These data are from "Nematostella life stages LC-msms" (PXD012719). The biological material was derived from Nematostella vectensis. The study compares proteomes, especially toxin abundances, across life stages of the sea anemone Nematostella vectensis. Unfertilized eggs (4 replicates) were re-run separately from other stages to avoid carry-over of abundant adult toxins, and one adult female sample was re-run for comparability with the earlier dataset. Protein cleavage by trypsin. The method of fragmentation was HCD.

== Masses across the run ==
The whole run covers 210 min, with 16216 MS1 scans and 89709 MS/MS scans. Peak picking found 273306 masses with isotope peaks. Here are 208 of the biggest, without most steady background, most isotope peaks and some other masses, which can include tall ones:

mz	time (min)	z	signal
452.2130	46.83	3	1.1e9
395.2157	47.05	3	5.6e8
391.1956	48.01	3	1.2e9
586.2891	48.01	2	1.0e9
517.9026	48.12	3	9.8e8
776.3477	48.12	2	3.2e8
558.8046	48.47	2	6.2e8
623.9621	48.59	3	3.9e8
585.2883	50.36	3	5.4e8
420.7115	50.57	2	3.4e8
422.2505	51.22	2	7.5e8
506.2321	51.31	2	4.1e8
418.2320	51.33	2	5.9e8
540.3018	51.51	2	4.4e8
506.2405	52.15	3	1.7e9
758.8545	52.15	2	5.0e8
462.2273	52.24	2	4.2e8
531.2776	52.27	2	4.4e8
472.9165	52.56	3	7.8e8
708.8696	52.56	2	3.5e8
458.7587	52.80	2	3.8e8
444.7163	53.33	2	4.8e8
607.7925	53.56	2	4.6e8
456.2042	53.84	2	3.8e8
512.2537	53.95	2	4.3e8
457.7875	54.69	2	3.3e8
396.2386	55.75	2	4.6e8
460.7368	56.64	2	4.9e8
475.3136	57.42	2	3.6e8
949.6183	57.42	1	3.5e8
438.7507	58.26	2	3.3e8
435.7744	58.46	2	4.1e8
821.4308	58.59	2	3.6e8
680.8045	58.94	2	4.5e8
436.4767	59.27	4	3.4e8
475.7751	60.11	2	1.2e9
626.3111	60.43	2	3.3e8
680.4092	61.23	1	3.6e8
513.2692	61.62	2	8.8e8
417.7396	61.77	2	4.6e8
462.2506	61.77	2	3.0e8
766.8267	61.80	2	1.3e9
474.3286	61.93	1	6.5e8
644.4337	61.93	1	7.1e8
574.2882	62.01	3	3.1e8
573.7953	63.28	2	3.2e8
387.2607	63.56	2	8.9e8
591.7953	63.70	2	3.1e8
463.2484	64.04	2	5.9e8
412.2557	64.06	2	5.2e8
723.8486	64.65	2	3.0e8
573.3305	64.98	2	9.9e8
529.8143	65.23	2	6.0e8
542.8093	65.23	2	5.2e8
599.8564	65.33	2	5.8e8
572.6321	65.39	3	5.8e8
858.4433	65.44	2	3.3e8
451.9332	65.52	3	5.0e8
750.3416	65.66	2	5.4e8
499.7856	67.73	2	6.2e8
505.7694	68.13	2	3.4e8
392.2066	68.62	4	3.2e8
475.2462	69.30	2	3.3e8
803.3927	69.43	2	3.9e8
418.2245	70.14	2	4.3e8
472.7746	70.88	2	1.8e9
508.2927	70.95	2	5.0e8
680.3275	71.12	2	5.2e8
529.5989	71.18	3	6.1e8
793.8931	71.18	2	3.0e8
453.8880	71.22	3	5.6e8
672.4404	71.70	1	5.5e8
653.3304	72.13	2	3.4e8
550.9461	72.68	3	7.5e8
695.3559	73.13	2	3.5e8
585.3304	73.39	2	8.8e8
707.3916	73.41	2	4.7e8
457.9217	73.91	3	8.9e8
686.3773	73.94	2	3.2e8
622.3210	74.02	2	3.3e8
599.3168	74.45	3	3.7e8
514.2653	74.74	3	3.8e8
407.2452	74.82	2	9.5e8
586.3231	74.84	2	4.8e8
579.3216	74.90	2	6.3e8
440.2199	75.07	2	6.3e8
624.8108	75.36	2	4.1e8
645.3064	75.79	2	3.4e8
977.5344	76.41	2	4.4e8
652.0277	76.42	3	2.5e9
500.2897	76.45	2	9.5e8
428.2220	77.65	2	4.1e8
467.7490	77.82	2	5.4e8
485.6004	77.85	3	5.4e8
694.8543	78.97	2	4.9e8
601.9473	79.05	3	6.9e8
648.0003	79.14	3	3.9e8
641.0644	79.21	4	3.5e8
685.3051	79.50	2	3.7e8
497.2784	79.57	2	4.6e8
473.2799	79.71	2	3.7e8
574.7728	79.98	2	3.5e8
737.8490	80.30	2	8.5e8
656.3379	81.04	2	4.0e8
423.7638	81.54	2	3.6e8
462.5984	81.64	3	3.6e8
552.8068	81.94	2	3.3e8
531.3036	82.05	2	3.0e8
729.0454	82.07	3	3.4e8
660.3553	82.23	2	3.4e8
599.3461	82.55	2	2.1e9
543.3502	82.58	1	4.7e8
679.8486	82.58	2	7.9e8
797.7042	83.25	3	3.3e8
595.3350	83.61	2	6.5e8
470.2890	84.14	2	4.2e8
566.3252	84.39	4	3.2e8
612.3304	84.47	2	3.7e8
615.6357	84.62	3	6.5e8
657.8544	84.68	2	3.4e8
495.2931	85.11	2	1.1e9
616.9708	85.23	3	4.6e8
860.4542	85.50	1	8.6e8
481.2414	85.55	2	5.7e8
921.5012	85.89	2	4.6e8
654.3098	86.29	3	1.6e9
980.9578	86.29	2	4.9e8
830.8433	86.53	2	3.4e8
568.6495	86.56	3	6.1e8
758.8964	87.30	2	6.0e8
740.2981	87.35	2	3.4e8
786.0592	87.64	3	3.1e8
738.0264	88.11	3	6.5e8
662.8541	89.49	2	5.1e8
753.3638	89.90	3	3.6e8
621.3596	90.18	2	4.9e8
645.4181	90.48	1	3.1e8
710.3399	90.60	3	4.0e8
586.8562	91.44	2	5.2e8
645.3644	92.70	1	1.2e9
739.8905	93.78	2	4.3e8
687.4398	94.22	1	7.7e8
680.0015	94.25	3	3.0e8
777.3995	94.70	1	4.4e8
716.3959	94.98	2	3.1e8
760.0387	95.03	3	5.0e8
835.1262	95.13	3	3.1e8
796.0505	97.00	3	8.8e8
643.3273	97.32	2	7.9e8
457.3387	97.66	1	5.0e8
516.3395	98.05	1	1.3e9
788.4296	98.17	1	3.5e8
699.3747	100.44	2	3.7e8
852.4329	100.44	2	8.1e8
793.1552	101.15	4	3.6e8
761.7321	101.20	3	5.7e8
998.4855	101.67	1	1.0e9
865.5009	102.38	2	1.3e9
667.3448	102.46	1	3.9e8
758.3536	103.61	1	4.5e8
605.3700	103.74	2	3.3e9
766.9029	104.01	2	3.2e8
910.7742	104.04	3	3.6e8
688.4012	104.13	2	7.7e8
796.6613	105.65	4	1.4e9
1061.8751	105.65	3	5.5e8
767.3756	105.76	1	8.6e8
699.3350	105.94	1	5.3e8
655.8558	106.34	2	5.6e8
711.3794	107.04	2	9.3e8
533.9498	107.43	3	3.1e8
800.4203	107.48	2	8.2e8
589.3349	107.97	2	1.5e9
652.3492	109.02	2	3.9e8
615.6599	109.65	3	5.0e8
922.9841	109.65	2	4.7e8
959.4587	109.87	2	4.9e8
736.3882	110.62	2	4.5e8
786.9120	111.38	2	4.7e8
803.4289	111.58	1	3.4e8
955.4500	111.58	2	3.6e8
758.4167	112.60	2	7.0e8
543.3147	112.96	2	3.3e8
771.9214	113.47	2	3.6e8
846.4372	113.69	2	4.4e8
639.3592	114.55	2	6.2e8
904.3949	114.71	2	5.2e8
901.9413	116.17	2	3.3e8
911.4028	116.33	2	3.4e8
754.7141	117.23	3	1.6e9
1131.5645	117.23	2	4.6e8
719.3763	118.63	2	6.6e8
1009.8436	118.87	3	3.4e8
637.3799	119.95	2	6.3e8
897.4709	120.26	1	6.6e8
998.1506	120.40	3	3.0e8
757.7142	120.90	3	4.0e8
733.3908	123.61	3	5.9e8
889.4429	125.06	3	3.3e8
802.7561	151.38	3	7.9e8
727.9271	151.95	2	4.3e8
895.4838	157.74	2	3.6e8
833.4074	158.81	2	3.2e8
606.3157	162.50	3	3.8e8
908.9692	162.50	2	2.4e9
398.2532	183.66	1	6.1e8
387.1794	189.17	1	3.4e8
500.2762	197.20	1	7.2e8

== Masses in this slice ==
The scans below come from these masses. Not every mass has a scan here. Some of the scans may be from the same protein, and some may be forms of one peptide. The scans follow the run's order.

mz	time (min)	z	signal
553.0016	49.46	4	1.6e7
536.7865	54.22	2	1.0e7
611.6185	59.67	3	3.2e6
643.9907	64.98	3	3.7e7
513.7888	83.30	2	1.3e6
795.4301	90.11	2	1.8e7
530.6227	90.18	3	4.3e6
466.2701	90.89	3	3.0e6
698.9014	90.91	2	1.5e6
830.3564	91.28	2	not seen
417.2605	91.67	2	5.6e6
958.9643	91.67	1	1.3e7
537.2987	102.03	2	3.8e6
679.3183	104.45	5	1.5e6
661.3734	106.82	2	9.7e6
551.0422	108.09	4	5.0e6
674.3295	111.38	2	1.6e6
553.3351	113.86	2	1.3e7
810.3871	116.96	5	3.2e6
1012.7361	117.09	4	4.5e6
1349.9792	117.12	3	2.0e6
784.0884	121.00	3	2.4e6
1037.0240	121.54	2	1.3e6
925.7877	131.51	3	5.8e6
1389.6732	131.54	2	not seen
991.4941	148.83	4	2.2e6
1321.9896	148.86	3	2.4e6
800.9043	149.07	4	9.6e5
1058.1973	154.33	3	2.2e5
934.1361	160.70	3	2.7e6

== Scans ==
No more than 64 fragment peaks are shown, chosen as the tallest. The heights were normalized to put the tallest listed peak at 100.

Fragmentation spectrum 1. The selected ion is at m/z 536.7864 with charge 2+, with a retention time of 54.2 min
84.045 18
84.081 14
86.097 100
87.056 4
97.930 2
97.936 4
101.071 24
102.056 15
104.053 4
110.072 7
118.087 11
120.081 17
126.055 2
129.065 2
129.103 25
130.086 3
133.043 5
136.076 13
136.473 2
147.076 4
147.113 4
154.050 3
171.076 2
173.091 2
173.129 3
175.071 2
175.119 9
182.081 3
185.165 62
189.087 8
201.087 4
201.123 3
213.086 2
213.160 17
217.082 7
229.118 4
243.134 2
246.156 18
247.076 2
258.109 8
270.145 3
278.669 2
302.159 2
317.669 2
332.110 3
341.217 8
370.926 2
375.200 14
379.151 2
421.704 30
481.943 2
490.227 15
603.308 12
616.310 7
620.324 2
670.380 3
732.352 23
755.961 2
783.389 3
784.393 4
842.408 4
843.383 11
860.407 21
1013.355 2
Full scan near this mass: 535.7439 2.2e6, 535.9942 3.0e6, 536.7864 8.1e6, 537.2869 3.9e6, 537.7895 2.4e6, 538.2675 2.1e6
Best candidate: LVQELDEAR 99%
What each peak is:
84.045: imm(E-H2O)
86.097: imm(L/I)
101.071: imm(Q)
102.056: imm(E)
173.091: internal-EA-CO
175.119: y1
185.165: a2
201.087: internal-EA
201.123: internal-LD-CO
213.160: b2
229.118: internal-LD
243.134: internal-EL
246.156: y2
258.109: internal-QE
302.159: y5++
341.217: b3
375.200: y3
421.704: y7-H2O++
490.227: y4
603.308: y5
732.352: y6
842.408: y7-H2O
843.383: y7-NH3
860.407: y7

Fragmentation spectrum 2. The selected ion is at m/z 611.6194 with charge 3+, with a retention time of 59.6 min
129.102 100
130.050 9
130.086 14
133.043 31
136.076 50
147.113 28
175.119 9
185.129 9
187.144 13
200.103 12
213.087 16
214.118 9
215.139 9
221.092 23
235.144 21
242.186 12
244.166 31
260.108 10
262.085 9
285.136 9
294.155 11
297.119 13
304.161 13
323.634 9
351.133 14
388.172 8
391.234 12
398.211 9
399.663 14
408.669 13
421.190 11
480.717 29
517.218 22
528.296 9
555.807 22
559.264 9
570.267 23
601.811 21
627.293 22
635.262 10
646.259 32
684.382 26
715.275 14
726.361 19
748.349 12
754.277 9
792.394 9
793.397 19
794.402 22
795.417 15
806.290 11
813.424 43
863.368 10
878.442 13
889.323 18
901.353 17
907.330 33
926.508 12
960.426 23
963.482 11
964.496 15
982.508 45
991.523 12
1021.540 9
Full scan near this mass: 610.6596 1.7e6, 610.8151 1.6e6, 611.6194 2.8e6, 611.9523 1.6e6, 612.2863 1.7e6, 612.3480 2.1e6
Best candidate: RC[Carbamidomethyl]AEEC[Carbamidomethyl]TIEGVHFPK 99%
What each peak is:
129.102: y1-H2O
130.086: y1-NH3
133.043: imm(C(cam))
147.113: y1
244.166: y2
294.155: internal-GVH
323.634: b5++
388.172: b3
391.234: y3
398.211: y7-H2O++
517.218: b4
528.296: y4
646.259: b5
684.382: y6
795.417: y7-H2O
806.290: b6
813.424: y7
889.323: b7-H2O
907.330: b7
926.508: y8

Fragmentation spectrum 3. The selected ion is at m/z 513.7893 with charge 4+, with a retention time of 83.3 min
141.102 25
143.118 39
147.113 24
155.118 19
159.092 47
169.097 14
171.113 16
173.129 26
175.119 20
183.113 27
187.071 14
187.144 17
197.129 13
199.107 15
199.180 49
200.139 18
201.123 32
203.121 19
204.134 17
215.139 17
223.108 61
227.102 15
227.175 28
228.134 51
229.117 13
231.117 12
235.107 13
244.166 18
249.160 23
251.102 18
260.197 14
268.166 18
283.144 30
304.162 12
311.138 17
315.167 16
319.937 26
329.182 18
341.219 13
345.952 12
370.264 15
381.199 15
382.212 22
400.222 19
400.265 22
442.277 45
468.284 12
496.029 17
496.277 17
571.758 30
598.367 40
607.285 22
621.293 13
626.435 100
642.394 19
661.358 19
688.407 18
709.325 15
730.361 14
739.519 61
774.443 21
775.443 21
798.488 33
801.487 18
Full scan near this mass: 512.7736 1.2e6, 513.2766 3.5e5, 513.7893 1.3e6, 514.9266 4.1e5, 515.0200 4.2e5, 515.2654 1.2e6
Best candidate: APETQKWDGEAVLLLRPK at M+1 90%
What each peak is:
141.102: a2
147.113: y1
159.092: imm(W)
169.097: b2
244.166: y2
370.264: y6++
400.265: y3
571.758: b10++
626.435: y5
739.519: y6

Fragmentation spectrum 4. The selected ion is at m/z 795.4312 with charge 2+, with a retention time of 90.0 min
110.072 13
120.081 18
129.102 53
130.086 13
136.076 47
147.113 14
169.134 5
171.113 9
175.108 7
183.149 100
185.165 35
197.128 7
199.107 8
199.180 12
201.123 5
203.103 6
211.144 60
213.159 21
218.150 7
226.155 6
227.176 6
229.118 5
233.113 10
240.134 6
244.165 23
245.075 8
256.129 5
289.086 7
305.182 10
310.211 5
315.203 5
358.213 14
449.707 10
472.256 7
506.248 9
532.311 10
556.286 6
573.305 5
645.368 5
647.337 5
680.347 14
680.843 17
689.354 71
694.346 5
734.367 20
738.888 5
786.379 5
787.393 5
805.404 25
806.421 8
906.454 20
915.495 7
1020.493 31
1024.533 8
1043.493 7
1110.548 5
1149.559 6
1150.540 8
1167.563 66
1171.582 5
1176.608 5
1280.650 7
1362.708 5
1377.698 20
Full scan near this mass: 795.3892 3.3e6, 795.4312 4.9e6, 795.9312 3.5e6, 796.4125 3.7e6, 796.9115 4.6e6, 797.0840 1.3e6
Best candidate: IVPIFNTASDNLSAK 99%
What each peak is:
120.081: imm(F)
129.102: y1-H2O
130.086: y1-NH3
147.113: y1
169.134: internal-VP-CO
183.149: internal-PI-CO
185.165: a2
197.128: internal-VP
201.123: y2-NH3
211.144: internal-PI
213.159: b2
218.150: y2
305.182: y3
310.211: b3
358.213: internal-PIF
472.256: internal-PIFN
532.311: y5
573.305: internal-PIFNT
647.337: y6
680.347: y13-H2O++
680.843: y13-NH3++
689.354: y13++
734.367: y7
738.888: y14++
787.393: y8-H2O
805.404: y8
906.454: y9
1020.493: y10
1149.559: y11-H2O
1150.540: y11-NH3
1167.563: y11
1280.650: y12
1377.698: y13

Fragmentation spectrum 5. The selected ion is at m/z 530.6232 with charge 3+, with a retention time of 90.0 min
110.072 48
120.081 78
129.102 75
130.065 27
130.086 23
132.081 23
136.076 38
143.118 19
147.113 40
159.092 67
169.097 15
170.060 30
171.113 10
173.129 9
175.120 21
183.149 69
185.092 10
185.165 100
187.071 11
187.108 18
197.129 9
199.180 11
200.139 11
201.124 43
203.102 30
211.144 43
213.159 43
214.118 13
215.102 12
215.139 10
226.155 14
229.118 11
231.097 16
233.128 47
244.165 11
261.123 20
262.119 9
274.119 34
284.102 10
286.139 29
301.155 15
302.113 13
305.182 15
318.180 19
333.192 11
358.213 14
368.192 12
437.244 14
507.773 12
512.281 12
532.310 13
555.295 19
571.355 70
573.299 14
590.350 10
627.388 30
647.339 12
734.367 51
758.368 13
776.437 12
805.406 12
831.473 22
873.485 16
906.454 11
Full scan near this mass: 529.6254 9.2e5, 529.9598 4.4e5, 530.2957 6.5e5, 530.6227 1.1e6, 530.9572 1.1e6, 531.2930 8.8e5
Same neutral mass as scan 4, at another charge and at about the same time. The peaks in common include that scan's b2, y1, y3, y5, y6, y7, y8 and y9.
Best candidate: IVPIFNTASDNLSAK 99%
What each peak is:
120.081: imm(F)
129.102: y1-H2O
130.086: y1-NH3
147.113: y1
185.165: a2
200.139: y2-H2O
201.124: y2-NH3
213.159: b2
305.182: y3
358.213: internal-PIF
532.310: y5
647.339: y6
734.367: y7
805.406: y8
906.454: y9

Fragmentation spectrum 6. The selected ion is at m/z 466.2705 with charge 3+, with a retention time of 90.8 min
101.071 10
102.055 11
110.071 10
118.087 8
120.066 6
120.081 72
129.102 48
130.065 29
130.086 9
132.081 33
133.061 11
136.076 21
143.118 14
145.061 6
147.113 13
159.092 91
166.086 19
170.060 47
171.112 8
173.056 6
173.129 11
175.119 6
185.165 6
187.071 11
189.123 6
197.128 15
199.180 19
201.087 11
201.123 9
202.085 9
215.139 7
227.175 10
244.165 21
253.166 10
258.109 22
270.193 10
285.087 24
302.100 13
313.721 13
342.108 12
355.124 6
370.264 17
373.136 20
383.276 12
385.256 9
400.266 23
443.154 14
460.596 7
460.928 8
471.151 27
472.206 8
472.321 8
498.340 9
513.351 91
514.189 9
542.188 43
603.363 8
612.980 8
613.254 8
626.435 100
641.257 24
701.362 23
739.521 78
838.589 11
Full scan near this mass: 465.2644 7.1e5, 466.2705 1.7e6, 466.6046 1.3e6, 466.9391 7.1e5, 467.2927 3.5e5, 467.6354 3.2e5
Best candidate: WDGEAVLLLRPK 99%
What each peak is:
102.055: imm(E)
129.102: y1-H2O
130.086: y1-NH3
147.113: y1
159.092: imm(W)
244.165: y2
258.109: internal-GEA
302.100: internal-DGE
313.721: y5++
370.264: y6++
373.136: internal-DGEA
383.276: internal-LLR
400.266: y3
460.596: precursor-NH3+++
460.928: precursor-NH3+++ iso1
513.351: y4
626.435: y5
739.521: y6
838.589: y7

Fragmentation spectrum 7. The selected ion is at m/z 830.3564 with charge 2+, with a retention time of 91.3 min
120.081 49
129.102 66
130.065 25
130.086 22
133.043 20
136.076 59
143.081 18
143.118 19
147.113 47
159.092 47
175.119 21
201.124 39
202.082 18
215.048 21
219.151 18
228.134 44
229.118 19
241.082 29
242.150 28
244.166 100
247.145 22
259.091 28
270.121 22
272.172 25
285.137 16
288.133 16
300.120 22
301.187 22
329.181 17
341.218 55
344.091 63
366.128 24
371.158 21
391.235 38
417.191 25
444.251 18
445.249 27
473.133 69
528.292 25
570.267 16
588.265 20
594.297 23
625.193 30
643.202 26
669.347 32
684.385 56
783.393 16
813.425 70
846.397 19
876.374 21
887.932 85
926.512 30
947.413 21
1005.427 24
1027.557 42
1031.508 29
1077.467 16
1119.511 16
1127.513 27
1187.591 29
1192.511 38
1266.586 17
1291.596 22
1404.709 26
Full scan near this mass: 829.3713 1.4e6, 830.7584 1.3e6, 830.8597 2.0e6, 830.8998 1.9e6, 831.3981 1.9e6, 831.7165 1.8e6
Compared with scan 2, this peptide measures about 173.14 Da lighter. Recurring here: that scan's y1, y2, y3, y4, y6, y7 and y8. Shifted by that mass: scan 2's b5 to 473.133 (b4 here).
Best candidate: C[Pyro-carbamidomethyl]AEEC[Carbamidomethyl]TIEGVHFPK 75%
What each peak is:
120.081: imm(F)
129.102: y1-H2O
130.086: y1-NH3
133.043: imm(C(cam))
147.113: y1
215.048: b2
244.166: y2
344.091: b3
391.235: y3
473.133: b4
528.292: y4
594.297: y10++
684.385: y6
813.425: y7
926.512: y8
1027.557: y9
1187.591: y10

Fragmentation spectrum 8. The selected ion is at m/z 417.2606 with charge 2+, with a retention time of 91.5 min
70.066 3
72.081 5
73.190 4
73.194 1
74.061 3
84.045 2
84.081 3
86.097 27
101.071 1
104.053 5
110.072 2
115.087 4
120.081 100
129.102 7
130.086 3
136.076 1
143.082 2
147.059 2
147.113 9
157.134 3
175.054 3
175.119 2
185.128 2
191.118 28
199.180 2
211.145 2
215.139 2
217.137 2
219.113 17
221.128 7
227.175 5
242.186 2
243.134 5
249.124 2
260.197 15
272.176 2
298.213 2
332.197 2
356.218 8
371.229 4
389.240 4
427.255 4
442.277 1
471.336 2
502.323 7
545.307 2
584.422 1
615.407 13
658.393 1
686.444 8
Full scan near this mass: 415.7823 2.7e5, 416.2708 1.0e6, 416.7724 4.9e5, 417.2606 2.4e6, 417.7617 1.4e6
Best candidate: FALLEIK 99%
What each peak is:
84.045: imm(E-H2O)
84.081: imm(K-NH3)
86.097: imm(L/I)
120.081: imm(F)
129.102: y1-H2O
130.086: y1-NH3
147.113: y1
157.134: internal-AL-CO
185.128: internal-AL
191.118: a2
199.180: internal-LL-CO
215.139: internal-LE-CO
219.113: b2
227.175: internal-LL
242.186: y2-H2O
243.134: internal-LE
260.197: y2
298.213: internal-ALL
332.197: b3
356.218: internal-LLE
371.229: y3-H2O
389.240: y3
427.255: internal-ALLE
502.323: y4
615.407: y5
686.444: y6

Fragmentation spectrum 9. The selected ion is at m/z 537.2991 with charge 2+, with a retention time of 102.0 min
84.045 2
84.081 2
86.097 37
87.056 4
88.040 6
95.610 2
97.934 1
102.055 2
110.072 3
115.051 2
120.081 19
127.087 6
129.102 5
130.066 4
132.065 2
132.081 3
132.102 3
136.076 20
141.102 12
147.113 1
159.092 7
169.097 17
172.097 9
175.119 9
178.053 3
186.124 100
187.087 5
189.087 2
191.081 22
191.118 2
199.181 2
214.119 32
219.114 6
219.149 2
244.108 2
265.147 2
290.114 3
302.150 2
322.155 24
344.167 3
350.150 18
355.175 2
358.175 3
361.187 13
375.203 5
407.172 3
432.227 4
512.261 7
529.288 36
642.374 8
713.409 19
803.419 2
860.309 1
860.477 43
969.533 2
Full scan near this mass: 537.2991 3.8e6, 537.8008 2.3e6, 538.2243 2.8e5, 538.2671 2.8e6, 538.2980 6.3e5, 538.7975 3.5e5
Best candidate: NVFAIPAWR 99%
What each peak is:
86.097: imm(L/I)
87.056: a1
120.081: imm(F)
141.102: internal-PA-CO
159.092: imm(W)
169.097: internal-PA
175.119: y1
186.124: a2
191.118: internal-FA-CO
214.119: b2
219.114: internal-FA
265.147: y4++
355.175: internal-PAW
361.187: b3
432.227: b4
512.261: y4-NH3
529.288: y4
642.374: y5
860.477: y7

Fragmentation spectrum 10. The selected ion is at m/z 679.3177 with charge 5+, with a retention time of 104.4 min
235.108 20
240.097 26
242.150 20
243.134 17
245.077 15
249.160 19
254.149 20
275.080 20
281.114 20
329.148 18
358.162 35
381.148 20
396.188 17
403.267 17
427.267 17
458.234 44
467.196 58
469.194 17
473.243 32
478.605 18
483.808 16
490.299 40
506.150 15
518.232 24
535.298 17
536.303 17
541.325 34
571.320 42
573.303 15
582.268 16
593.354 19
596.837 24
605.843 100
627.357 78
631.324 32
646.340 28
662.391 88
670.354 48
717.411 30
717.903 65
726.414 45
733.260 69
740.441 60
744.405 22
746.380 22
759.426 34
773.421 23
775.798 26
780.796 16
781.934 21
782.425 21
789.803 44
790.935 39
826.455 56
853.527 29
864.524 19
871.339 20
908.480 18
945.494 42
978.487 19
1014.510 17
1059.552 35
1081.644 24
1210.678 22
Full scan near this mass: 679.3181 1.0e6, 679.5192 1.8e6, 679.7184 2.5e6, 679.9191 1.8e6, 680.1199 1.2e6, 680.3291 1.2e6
Best candidate: AC[Carbamidomethyl]NC[Carbamidomethyl]GPDEC[Carbamidomethyl]KASDLYAEQLEDLLIHSAGKK 99%
What each peak is:
235.108: internal-YA
242.150: internal-QL
243.134: internal-LE
245.077: internal-DE
275.080: internal-C[Carbamidomethyl]N
329.148: internal-AEQ
358.162: internal-LED
403.267: y4
427.267: y8++
483.808: y9++
490.299: y5
506.150: b4
541.325: y10++
596.837: y11-H2O++
605.843: y11++
627.357: y6
662.391: y12++
717.411: y13-H2O++
717.903: y13-NH3++
726.414: y13++
733.260: b13++
740.441: y7
780.796: b14-H2O++
781.934: y14-H2O++
782.425: y14-NH3++
789.803: b14++
790.935: y14++
826.455: y15++
853.527: y8
871.339: b15++
1081.644: y10
1210.678: y11

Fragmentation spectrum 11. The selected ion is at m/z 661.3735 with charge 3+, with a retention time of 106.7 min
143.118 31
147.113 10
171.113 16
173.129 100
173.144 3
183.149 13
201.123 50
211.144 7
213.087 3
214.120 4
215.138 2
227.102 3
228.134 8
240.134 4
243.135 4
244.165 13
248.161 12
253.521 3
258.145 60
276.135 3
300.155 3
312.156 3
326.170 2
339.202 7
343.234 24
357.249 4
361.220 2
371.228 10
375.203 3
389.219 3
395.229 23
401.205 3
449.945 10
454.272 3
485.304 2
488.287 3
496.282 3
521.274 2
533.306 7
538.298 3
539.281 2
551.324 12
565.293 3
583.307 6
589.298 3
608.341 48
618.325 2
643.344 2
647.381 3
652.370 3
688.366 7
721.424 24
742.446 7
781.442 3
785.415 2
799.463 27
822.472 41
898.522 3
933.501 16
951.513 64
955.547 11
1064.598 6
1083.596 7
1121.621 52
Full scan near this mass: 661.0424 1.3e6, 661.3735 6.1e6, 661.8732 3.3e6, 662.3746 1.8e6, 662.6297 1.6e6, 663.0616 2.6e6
Best candidate: VAGFIAEPIQGVGGTVQLPK at M+1 98%
What each peak is:
143.118: a2
147.113: y1
171.113: b2
214.120: internal-GVG
228.134: b3
240.134: internal-GTV-H2O
244.165: y2
258.145: internal-GTV
276.135: internal-AGF
339.202: internal-PIQ
357.249: y3
375.203: b4
389.219: internal-AGFI
485.304: y4
488.287: b5
533.306: y11-H2O++
647.381: y13++
688.366: b7
742.446: y7
785.415: b8
799.463: y8

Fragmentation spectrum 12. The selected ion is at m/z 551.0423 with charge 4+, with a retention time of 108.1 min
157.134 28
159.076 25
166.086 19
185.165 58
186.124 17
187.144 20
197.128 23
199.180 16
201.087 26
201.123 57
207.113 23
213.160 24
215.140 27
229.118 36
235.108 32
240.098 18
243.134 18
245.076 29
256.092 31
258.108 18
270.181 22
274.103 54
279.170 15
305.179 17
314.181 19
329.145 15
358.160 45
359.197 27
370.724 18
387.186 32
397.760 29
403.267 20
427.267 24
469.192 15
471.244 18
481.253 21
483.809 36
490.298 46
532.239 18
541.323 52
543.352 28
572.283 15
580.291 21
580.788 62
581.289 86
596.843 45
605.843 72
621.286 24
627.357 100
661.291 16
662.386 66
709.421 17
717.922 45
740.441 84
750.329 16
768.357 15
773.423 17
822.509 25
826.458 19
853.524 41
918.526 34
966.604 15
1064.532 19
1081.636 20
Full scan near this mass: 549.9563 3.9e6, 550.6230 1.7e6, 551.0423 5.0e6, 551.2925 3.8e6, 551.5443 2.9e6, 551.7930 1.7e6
Against scan 10, this peptide measures about 1191.41 Da lighter. Recurring here: scan 10's y8, y8++, y9++, y10, y10++, y11++, y12++ and y15++.
Best candidate: ASDLYAEQLEDLLIHSAGKK 99%
What each peak is:
159.076: b2
186.124: internal-GK
201.087: internal-AE
201.123: internal-DL-CO
207.113: internal-YA-CO
215.140: internal-LE-CO
229.118: internal-DL
235.108: internal-YA
240.098: internal-EQ-H2O
243.134: internal-LE
245.076: internal-ED
256.092: b3-H2O
258.108: internal-EQ
274.103: b3
305.179: y6-H2O++
314.181: y6++
329.145: internal-AEQ
358.160: internal-LED
370.724: y7++
387.186: b4
403.267: y4
427.267: y8++
471.244: internal-LEDL
483.809: y9++
490.298: y5
532.239: b5-H2O
541.323: y10++
596.843: y11-H2O++
605.843: y11++
621.286: b6
627.357: y6
662.386: y12++
740.441: y7
750.329: b7
826.458: y15++
853.524: y8
966.604: y9
1081.636: y10

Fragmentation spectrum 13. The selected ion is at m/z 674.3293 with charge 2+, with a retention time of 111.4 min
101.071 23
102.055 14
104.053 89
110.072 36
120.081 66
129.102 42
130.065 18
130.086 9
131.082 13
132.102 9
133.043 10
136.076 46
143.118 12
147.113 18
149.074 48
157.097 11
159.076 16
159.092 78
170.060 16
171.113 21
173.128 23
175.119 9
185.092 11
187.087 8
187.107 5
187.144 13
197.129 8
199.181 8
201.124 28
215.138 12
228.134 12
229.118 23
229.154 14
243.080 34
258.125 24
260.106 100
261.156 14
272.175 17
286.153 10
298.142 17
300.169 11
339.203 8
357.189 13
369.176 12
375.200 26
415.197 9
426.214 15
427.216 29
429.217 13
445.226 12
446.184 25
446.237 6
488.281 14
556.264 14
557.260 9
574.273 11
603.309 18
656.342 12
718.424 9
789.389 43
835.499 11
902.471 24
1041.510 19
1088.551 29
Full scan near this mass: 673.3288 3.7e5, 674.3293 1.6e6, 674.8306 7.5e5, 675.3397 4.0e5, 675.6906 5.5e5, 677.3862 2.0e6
Best candidate: MQWLWDINNK 99%
What each peak is:
101.071: imm(Q)
104.053: imm(M)
129.102: y1-H2O
130.086: y1-NH3
147.113: y1
159.092: imm(W)
243.080: b2-NH3
260.106: b2
261.156: y2
357.189: y3-H2O
375.200: y3
415.197: internal-LWD
446.184: b3
488.281: y4
603.309: y5
789.389: y6
902.471: y7
1088.551: y8

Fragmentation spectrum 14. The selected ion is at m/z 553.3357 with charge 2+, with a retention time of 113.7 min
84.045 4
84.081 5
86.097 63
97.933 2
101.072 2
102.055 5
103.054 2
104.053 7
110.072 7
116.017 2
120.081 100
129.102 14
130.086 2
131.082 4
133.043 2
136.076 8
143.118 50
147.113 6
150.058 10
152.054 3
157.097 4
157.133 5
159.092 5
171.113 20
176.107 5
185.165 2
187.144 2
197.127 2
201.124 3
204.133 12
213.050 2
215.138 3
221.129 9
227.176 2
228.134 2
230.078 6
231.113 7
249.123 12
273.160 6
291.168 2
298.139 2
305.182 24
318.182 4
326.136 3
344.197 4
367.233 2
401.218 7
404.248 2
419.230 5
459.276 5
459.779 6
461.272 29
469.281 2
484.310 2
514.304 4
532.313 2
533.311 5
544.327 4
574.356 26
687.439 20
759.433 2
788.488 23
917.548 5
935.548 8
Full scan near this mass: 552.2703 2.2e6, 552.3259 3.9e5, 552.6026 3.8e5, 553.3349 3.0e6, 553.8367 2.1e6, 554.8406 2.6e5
Best candidate: GLFTIDKALK 35% or GLTFIDKALK 5%
The order of two neighbouring residues is in doubt.
What each peak is under the best match:
84.081: imm(K-NH3)
86.097: imm(L/I)
120.081: imm(F)
129.102: y1-H2O
130.086: y1-NH3
143.118: a2
147.113: y1
171.113: b2
187.144: internal-TI-CO
197.127: internal-TI-H2O
215.138: internal-TI
221.129: internal-FT-CO
231.113: internal-FT-H2O
249.123: internal-FT
318.182: b3
401.218: b4-H2O
419.230: b4
459.276: y8-H2O++
514.304: b5-H2O
532.313: b5
544.327: precursor-H2O++
574.356: y5
687.439: y6
788.488: y7
917.548: y8-H2O
935.548: y8

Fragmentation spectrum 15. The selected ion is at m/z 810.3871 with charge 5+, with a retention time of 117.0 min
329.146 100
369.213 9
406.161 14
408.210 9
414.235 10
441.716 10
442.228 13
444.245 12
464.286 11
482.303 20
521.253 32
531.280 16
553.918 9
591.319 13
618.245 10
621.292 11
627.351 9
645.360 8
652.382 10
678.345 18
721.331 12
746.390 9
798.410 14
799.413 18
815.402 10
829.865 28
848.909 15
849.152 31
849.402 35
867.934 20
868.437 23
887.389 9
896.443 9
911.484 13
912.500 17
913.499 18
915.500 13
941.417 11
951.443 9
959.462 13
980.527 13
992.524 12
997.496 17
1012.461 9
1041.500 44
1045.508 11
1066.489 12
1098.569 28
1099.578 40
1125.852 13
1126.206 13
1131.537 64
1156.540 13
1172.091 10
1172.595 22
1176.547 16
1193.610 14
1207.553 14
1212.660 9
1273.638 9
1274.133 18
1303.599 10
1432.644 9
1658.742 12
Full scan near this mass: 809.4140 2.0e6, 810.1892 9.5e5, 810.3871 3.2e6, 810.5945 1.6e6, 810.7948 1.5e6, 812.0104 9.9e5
Best candidate: NVDVNIPVYVLHRDPDLWEN[Deamidated]PEEFDPEHFSPEAK 80%
What each peak is:
329.146: b3
406.161: internal-EEF
408.210: y7++
442.228: internal-DVNI
444.245: y4
521.253: y9++
531.280: y5
618.245: internal-PEEFD
678.345: y6
815.402: y7
829.865: y14++
887.389: y15++
941.417: y23+++
980.527: b17++
997.496: b9-NH3
1041.500: y9
1066.489: y26+++
1156.540: y10
1207.553: y30+++
1303.599: y11
1432.644: y12
1658.742: y14

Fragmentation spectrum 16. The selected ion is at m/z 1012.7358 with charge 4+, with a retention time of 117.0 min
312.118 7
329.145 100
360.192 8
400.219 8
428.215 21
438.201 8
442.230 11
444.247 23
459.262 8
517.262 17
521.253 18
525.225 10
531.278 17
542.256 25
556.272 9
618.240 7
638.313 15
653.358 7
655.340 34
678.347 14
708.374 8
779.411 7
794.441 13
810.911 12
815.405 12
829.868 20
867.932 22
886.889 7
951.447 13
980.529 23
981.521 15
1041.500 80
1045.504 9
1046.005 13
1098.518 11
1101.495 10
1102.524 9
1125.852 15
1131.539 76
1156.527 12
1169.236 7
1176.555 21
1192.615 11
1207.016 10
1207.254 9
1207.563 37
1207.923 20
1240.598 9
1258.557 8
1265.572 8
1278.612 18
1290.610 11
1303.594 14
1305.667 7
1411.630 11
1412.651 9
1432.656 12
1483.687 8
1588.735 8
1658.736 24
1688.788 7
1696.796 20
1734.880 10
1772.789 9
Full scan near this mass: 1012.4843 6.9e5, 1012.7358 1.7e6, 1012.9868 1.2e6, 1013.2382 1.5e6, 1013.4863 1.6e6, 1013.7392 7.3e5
Best candidate: NVDVNIPVYVLHRDPDLWENPEEFDPEHFSPEAK at M+1 98%
What each peak is:
312.118: b3-NH3
329.145: b3
360.192: internal-PVY
400.219: a4
428.215: b4
442.230: internal-DVNI
444.247: y4
459.262: internal-PVYV
521.253: y9++
525.225: b5-NH3
531.278: y5
542.256: b5
618.240: internal-PEEFD
638.313: b6-NH3
655.340: b6
678.347: y6
815.405: y7
829.868: y14++
886.889: y15++
980.529: b17++
1041.500: y9
1131.539: y28+++
1156.527: y10
1169.236: y29+++
1207.254: y30+++
1278.612: y32+++
1303.594: y11
1432.656: y12
1658.736: y14
1696.796: y28++
1772.789: y15

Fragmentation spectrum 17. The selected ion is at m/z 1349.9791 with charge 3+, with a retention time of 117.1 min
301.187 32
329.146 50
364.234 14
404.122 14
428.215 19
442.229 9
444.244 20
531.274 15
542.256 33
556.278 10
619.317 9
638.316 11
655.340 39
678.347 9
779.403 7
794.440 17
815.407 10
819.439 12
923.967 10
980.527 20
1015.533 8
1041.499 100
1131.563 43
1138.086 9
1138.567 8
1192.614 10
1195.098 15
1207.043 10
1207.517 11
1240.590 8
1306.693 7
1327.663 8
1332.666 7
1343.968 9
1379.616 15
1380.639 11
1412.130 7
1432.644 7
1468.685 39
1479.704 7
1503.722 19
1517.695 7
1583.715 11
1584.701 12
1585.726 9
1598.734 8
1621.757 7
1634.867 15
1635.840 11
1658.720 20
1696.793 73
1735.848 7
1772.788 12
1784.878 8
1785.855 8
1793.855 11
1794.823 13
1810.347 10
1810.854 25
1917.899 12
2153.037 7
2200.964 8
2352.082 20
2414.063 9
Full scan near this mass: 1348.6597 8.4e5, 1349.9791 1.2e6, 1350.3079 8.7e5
Best candidate: NVDVNIPVYVLHRDPDLWENPEEFDPEHFSPEAK at M+1 90%
What each peak is:
329.146: b3
428.215: b4
442.229: internal-DVNI
444.244: y4
531.274: y5
542.256: b5
638.316: b6-NH3
655.340: b6
678.347: y6
815.407: y7
923.967: b16++
980.527: b17++
1041.499: y9
1138.086: b19++
1195.098: b20++
1207.043: y20++
1343.968: precursor-NH3+++
1432.644: y12
1503.722: b25++
1598.734: y26++
1634.867: b14
1658.720: y14
1696.793: y28++
1772.788: y15
1793.855: b30-NH3++
1810.347: y30++
1810.854: y30++ iso1
2200.964: y18

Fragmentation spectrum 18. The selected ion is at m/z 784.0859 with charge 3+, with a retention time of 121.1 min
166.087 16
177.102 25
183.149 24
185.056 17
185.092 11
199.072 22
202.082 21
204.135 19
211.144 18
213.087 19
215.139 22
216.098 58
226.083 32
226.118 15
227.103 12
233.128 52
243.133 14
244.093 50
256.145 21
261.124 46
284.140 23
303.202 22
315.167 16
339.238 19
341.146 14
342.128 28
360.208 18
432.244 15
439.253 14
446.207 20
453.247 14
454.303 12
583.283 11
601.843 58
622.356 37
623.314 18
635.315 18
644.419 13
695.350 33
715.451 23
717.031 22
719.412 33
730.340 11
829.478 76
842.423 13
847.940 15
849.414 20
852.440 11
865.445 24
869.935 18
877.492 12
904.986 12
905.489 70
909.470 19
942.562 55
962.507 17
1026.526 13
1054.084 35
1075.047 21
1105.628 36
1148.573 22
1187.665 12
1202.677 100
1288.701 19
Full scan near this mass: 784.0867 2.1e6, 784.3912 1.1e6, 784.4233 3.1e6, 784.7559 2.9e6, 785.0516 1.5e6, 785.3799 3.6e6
Best candidate: NEPLKGPEPWPYIGNLLEVGK 99%
What each peak is:
183.149: internal-PL-CO
204.135: y2
211.144: internal-PL
215.139: internal-LE-CO
216.098: a2
226.083: b2-H2O
227.103: internal-EP
233.128: internal-PY-CO
243.133: internal-LE
244.093: b2
256.145: internal-PW-CO
261.124: internal-PY
284.140: internal-PW
303.202: y3
339.238: internal-PLK
341.146: b3
432.244: y4
601.843: y11++
622.356: internal-PLKGPE
623.314: b11++
829.478: y8
847.940: y15-NH3++
865.445: b8
942.562: y9
1054.084: y19++
1105.628: y10
1148.573: b10
1202.677: y11

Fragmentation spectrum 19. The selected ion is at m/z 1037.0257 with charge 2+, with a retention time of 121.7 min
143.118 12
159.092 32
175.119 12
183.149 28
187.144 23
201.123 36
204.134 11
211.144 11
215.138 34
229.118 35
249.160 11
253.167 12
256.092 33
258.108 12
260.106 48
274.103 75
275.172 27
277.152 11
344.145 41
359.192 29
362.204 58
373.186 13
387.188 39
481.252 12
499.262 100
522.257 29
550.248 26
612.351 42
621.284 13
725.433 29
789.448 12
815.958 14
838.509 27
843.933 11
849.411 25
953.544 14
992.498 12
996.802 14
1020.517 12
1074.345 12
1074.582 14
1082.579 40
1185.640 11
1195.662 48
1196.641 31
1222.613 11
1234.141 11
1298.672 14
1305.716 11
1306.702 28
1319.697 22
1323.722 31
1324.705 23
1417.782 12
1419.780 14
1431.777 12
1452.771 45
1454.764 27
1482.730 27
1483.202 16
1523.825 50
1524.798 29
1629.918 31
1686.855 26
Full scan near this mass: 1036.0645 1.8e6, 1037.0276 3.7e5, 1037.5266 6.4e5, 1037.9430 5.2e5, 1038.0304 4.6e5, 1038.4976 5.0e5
Relative to scan 12, this peptide measures about 128.10 Da lighter. The peaks in common include scan 12's b3, b4 and b6. Shifted by that mass: that scan's y4 to 275.172 (y3 here), y5 to 362.204 (y4 here), y6 to 499.262 (y5 here), y7 to 612.351 (y6 here), y8 to 725.433 (y7 here).
Best candidate: ASDLYAEQLEDLLIHSAGK 99%
What each peak is:
201.123: internal-DL-CO
204.134: y2
229.118: internal-DL
249.160: internal-LY-CO
256.092: b3-H2O
258.108: internal-EQ
274.103: b3
275.172: y3
277.152: internal-LY
359.192: a4
362.204: y4
387.188: b4
481.252: y5-H2O
499.262: y5
522.257: a5
550.248: b5
612.351: y6
621.284: b6
725.433: y7
838.509: y8
843.933: y15++
953.544: y9
992.498: y18-H2O++
1082.579: y10
1195.662: y11
1305.716: y12-H2O
1306.702: y12-NH3
1323.722: y12
1452.771: y13
1523.825: y14
1686.855: y15

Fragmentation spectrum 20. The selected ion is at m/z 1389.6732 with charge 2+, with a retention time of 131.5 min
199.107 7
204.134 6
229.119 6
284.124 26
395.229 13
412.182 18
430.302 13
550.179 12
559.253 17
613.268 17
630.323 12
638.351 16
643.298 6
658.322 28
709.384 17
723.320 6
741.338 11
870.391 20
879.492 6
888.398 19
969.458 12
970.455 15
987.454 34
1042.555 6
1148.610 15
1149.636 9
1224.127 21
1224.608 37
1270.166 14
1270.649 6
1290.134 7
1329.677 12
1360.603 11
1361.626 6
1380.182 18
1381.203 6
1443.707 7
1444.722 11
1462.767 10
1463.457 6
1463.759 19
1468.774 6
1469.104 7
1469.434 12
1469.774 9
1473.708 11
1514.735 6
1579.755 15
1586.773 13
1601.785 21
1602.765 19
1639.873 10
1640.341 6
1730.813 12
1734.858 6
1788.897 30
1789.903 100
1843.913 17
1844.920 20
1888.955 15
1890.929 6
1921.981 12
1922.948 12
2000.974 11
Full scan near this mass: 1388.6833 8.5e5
Best candidate: TPMPADQFVPIWEDC[Carbamidomethyl]KEMGLLLGK at M+3 85%
What each peak is:
199.107: b2
204.134: y2
284.124: internal-PAD
412.182: internal-PADQ
430.302: y4
559.253: internal-PADQF
613.268: b6
658.322: internal-PADQFV
723.320: b7-H2O
741.338: b7
870.391: b8-H2O
888.398: b8
969.458: b9-H2O
970.455: b9-H2O iso1
987.454: b9
1148.610: y10
1788.897: y15
1789.903: y15 iso1

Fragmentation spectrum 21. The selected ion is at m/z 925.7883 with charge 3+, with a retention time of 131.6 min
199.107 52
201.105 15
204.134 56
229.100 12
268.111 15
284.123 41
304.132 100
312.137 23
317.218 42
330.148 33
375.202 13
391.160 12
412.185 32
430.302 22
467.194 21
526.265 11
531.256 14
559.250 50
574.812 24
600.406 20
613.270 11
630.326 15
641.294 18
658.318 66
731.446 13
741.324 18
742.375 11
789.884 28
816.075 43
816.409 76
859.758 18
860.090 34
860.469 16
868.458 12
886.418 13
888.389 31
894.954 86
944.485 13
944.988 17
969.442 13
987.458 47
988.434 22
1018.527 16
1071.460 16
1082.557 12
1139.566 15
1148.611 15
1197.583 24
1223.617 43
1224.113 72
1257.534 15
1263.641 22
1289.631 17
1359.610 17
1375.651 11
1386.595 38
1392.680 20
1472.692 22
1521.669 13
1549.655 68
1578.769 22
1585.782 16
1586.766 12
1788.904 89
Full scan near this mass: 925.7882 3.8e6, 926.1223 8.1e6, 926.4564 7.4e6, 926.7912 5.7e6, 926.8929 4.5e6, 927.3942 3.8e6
Best candidate: TPMPADQFVPIWEDC[Carbamidomethyl]KEMGLLLGK 99%
What each peak is:
199.107: b2
201.105: internal-PM-CO
204.134: y2
229.100: internal-PM
284.123: internal-PAD
312.137: b3-H2O
317.218: y3
330.148: b3
375.202: internal-QFV
391.160: internal-DQF
412.185: internal-PADQ
430.302: y4
526.265: internal-PIWE
559.250: internal-PADQF
574.812: y10++
600.406: y6
613.270: b6
641.294: internal-PIWED
658.318: internal-PADQFV
731.446: y7
741.324: b7
789.884: y13++
816.075: y21+++
816.409: y21+++ iso1
859.758: y22+++
860.090: y22+++ iso1
888.389: b8
894.954: y15++
944.485: y16++
944.988: y16++ iso1
969.442: b9-H2O
987.458: b9
1139.566: y19++
1148.611: y10
1197.583: b11
1223.617: y21++
1224.113: y21++ iso1
1263.641: y11
1375.651: y12-NH3
1392.680: y12
1578.769: y13
1788.904: y15

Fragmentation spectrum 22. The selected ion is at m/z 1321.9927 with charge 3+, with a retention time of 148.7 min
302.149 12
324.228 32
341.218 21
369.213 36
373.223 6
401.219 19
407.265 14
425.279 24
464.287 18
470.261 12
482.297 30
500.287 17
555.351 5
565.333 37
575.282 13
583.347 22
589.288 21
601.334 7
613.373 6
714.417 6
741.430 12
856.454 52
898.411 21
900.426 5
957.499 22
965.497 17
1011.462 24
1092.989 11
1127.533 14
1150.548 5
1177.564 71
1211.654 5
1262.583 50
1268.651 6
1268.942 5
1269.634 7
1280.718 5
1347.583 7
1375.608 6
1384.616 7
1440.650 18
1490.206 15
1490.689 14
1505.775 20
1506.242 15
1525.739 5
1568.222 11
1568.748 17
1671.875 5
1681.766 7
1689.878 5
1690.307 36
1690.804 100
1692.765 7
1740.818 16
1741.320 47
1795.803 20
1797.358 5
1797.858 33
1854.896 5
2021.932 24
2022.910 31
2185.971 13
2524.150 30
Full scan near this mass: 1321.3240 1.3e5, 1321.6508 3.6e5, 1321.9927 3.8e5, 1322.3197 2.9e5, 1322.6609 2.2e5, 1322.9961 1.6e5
Best candidate: GTPIITPFGVVLQDPELYPEPQMFDPDRFSPEAMK at M+2 65% or GTPIITPFGVVLQ[Deamidated]DPELYPEPQMFDPDRFSPEAMK at M+1 25%
The 1 Da shift has two readings: isotope or deamidation.
What each peak is under the best match:
302.149: internal-PFG
324.228: internal-PII
341.218: a4
369.213: b4
401.219: internal-PFGV
425.279: internal-TPII
464.287: b5-H2O
482.297: b5
500.287: internal-PFGVV
555.351: a6
565.333: b6-H2O
575.282: y5
583.347: b6
589.288: y10++
613.373: internal-PFGVVL
898.411: y15++
965.497: y8
1011.462: y17++
1092.989: y18++
1177.564: y10
1262.583: y21++
1375.608: y23-NH3++
1440.650: y24++
1490.206: y25++
1568.222: y27++
1568.748: b28-NH3++
1681.766: y14-NH3
1690.307: y29++
1690.804: y29++ iso1
1740.818: y30++
1741.320: y30++ iso1
1795.803: y15
1797.358: y31++
1797.858: y31++ iso1
2021.932: y17
2524.150: y21

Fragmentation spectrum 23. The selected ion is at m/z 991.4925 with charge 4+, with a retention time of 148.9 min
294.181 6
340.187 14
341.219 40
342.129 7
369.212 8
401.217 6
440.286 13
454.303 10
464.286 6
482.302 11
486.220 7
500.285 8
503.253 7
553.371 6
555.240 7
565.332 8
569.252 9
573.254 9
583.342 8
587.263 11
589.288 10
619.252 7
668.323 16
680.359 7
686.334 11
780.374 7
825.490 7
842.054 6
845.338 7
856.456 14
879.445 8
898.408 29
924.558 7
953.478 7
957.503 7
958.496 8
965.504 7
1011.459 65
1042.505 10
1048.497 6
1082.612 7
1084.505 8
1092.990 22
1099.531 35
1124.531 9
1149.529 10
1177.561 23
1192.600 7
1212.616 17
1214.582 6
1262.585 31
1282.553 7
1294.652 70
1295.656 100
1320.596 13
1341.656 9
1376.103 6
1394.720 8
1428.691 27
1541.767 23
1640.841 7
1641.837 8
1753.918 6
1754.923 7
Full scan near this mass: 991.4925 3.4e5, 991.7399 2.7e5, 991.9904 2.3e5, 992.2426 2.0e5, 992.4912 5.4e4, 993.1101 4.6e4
Best candidate: GTPIITPFGVVLQDPELYPEPQMFDPDRFSPEAMK at M+1 90%
What each peak is:
340.187: internal-PEL
341.219: a4
342.129: internal-DPE
369.212: b4
401.217: internal-PFGV
440.286: internal-VVLQ
454.303: a5
464.286: b5-H2O
482.302: b5
500.285: internal-PFGVV
503.253: internal-PELY
565.332: b6-H2O
583.342: b6
589.288: y10++
619.252: internal-PQMFD
842.054: y21+++
898.408: y15++
1011.459: y17++
1082.612: b11
1092.990: y18++
1149.529: y19++
1177.561: y10
1262.585: y21++

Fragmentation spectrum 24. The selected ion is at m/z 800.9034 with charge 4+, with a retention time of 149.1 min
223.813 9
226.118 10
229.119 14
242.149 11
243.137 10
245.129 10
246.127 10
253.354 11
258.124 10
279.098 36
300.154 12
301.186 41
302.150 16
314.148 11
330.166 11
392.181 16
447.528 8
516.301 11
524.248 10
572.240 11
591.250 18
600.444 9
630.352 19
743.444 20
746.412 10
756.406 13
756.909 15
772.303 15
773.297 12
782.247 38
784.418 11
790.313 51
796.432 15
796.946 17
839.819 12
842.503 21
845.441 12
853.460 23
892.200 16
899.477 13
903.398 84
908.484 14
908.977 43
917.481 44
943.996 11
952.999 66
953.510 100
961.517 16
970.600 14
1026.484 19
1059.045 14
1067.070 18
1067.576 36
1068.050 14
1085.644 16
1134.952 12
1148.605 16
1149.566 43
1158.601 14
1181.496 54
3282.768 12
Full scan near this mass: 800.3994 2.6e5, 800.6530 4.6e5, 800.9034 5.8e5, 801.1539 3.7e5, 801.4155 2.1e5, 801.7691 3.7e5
Best candidate: ENRGDMSLYDLAQNTEYLDKVLNEVLR at M+2 99%
What each peak is:
229.119: internal-DL
279.098: internal-YD
300.154: internal-DLA
314.148: internal-AQN
392.181: internal-LYD
572.240: b5
591.250: b10++
630.352: y5
743.444: y6
772.303: b7-H2O
773.297: b7-NH3
790.313: b7
796.432: y13++
842.503: y7
853.460: y14++
903.398: b8
908.484: y15-H2O++
908.977: y15-NH3++
917.481: y15++
943.996: y16-H2O++
952.999: y16++
970.600: y8
1067.070: y18++
1067.576: y18++ iso1
1085.644: y9
1148.605: y19++
1181.496: b10

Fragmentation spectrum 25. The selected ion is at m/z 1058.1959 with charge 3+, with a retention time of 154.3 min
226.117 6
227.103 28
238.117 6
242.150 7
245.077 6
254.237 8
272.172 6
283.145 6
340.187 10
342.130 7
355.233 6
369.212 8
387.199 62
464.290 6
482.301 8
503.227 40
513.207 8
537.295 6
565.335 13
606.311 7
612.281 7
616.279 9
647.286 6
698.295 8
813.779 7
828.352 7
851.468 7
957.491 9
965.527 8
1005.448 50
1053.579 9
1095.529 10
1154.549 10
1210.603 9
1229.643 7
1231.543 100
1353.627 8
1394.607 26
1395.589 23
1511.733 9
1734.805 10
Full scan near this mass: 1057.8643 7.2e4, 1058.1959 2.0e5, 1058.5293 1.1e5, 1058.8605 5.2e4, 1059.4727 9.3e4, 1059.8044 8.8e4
Best candidate: GTPIITPFGVVLQDPELYPEPQMFDPDR at M+1 60%
What each peak is:
226.117: internal-PQ
227.103: internal-PE
238.117: b3-H2O
242.150: internal-LQ
340.187: internal-PEL
342.130: internal-DPE
369.212: b4
387.199: y3
464.290: b5-H2O
482.301: b5
503.227: y8++
565.335: b6-H2O
616.279: y10++
1005.448: y8
1231.543: y10
1394.607: y11

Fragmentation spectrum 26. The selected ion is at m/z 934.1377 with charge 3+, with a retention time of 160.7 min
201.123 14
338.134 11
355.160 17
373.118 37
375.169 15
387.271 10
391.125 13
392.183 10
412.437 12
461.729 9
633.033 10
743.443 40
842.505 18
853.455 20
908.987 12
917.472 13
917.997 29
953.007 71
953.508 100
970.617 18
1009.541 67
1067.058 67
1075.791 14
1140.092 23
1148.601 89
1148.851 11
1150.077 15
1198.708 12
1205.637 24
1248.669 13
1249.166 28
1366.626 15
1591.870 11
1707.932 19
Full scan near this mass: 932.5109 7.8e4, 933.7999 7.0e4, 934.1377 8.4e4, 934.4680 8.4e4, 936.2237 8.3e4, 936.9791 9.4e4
Best candidate: GDMSLYDLAQNTEYLDKVLNEVLR at M+1 99%
What each peak is:
201.123: internal-SL
373.118: b4-H2O
387.271: y3
391.125: b4
392.183: internal-LYD
743.443: y6
842.505: y7
853.455: y14++
908.987: y15-NH3++
917.472: y15++
953.007: y16++
953.508: y16++ iso1
970.617: y8
1009.541: y17++
1067.058: y18++
1140.092: y19-NH3++
1148.601: y19++
1198.708: y10
1248.669: y21++
1249.166: y21++ iso1
1591.870: y13

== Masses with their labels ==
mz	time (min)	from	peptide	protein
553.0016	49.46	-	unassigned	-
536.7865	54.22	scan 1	LVQELDEAR	Cytochrome P450 (A7T162)
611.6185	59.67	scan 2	RC[Carbamidomethyl]AEEC[Carbamidomethyl]TIEGVHFPK	Cytochrome P450 (A7T162)
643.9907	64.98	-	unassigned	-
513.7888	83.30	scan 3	APETQKWDGEAVLLLRPK at M+1	Cytochrome P450 (A7T162)
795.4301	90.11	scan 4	IVPIFNTASDNLSAK	Cytochrome P450 (A7T162)
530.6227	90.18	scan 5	IVPIFNTASDNLSAK	Cytochrome P450 (A7T162)
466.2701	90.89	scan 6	WDGEAVLLLRPK	Cytochrome P450 (A7T162)
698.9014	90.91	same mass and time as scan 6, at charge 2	WDGEAVLLLRPK	Cytochrome P450 (A7T162)
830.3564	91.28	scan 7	C[Pyro-carbamidomethyl]AEEC[Carbamidomethyl]TIEGVHFPK (uncertain)	Cytochrome P450 (A7T162), if the peptide is right
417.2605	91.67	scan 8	FALLEIK	Cytochrome P450 (A7T162)
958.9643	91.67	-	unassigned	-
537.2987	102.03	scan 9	NVFAIPAWR	Cytochrome P450 (A7T162)
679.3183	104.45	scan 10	AC[Carbamidomethyl]NC[Carbamidomethyl]GPDEC[Carbamidomethyl]KASDLYAEQLEDLLIHSAGKK	Alanine--glyoxylate aminotransferase 2, mitochondrial (A7SMZ4)
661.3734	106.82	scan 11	VAGFIAEPIQGVGGTVQLPK at M+1	Alanine--glyoxylate aminotransferase 2, mitochondrial (A7SMZ4)
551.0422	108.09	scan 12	ASDLYAEQLEDLLIHSAGKK	Alanine--glyoxylate aminotransferase 2, mitochondrial (A7SMZ4)
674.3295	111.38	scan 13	MQWLWDINNK	Alanine--glyoxylate aminotransferase 2, mitochondrial (A7SMZ4)
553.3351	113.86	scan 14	GLFTIDKALK (only a guess)	-
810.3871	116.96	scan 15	NVDVNIPVYVLHRDPDLWEN[Deamidated]PEEFDPEHFSPEAK (uncertain)	Cytochrome P450 (A7T162), if the peptide is right
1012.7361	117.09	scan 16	NVDVNIPVYVLHRDPDLWENPEEFDPEHFSPEAK at M+1	Cytochrome P450 (A7T162)
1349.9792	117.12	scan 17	NVDVNIPVYVLHRDPDLWENPEEFDPEHFSPEAK at M+1	Cytochrome P450 (A7T162)
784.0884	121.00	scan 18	NEPLKGPEPWPYIGNLLEVGK	Cytochrome P450 (A7T162)
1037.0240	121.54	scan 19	ASDLYAEQLEDLLIHSAGK	Alanine--glyoxylate aminotransferase 2, mitochondrial (A7SMZ4)
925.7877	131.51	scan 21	TPMPADQFVPIWEDC[Carbamidomethyl]KEMGLLLGK	Alanine--glyoxylate aminotransferase 2, mitochondrial (A7SMZ4)
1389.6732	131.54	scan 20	TPMPADQFVPIWEDC[Carbamidomethyl]KEMGLLLGK at M+3	Alanine--glyoxylate aminotransferase 2, mitochondrial (A7SMZ4)
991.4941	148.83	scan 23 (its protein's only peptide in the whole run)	GTPIITPFGVVLQDPELYPEPQMFDPDRFSPEAMK at M+1	Uncharacterized protein (A7S1E8) (rests on one peptide)
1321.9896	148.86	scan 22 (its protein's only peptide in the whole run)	GTPIITPFGVVLQDPELYPEPQMFDPDRFSPEAMK at M+2 (uncertain)	Uncharacterized protein (A7S1E8) (rests on one peptide)
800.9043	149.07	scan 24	ENRGDMSLYDLAQNTEYLDKVLNEVLR at M+2	Cytochrome P450 (A7T162)
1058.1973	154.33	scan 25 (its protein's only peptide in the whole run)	GTPIITPFGVVLQDPELYPEPQMFDPDR at M+1 (uncertain)	Uncharacterized protein (A7S1E8), if the peptide is right (rests on one peptide)
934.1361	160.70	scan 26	GDMSLYDLAQNTEYLDKVLNEVLR at M+1	Cytochrome P450 (A7T162)

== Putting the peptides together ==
- Scans 1, 2, 3, 4, 5, 6, 8, 9, 16, 17, 18, 24 and 26: 11 peptides of Cytochrome P450 (NEMVEDRAFT_v1g176140, A7T162). These scans cover residues 27-47, 139-153, 203-211, 317-352, 363-411, 434-440 and 455-472 of its 481 residues. Scans 7 and 15 may belong here too.
- Scans 10, 11, 12, 13, 19, 20 and 21: 6 peptides of Alanine--glyoxylate aminotransferase 2, mitochondrial (NEMVEDRAFT_v1g214753, A7SMZ4). These scans cover residues 46-55, 204-253 and 404-427 of its 467 residues.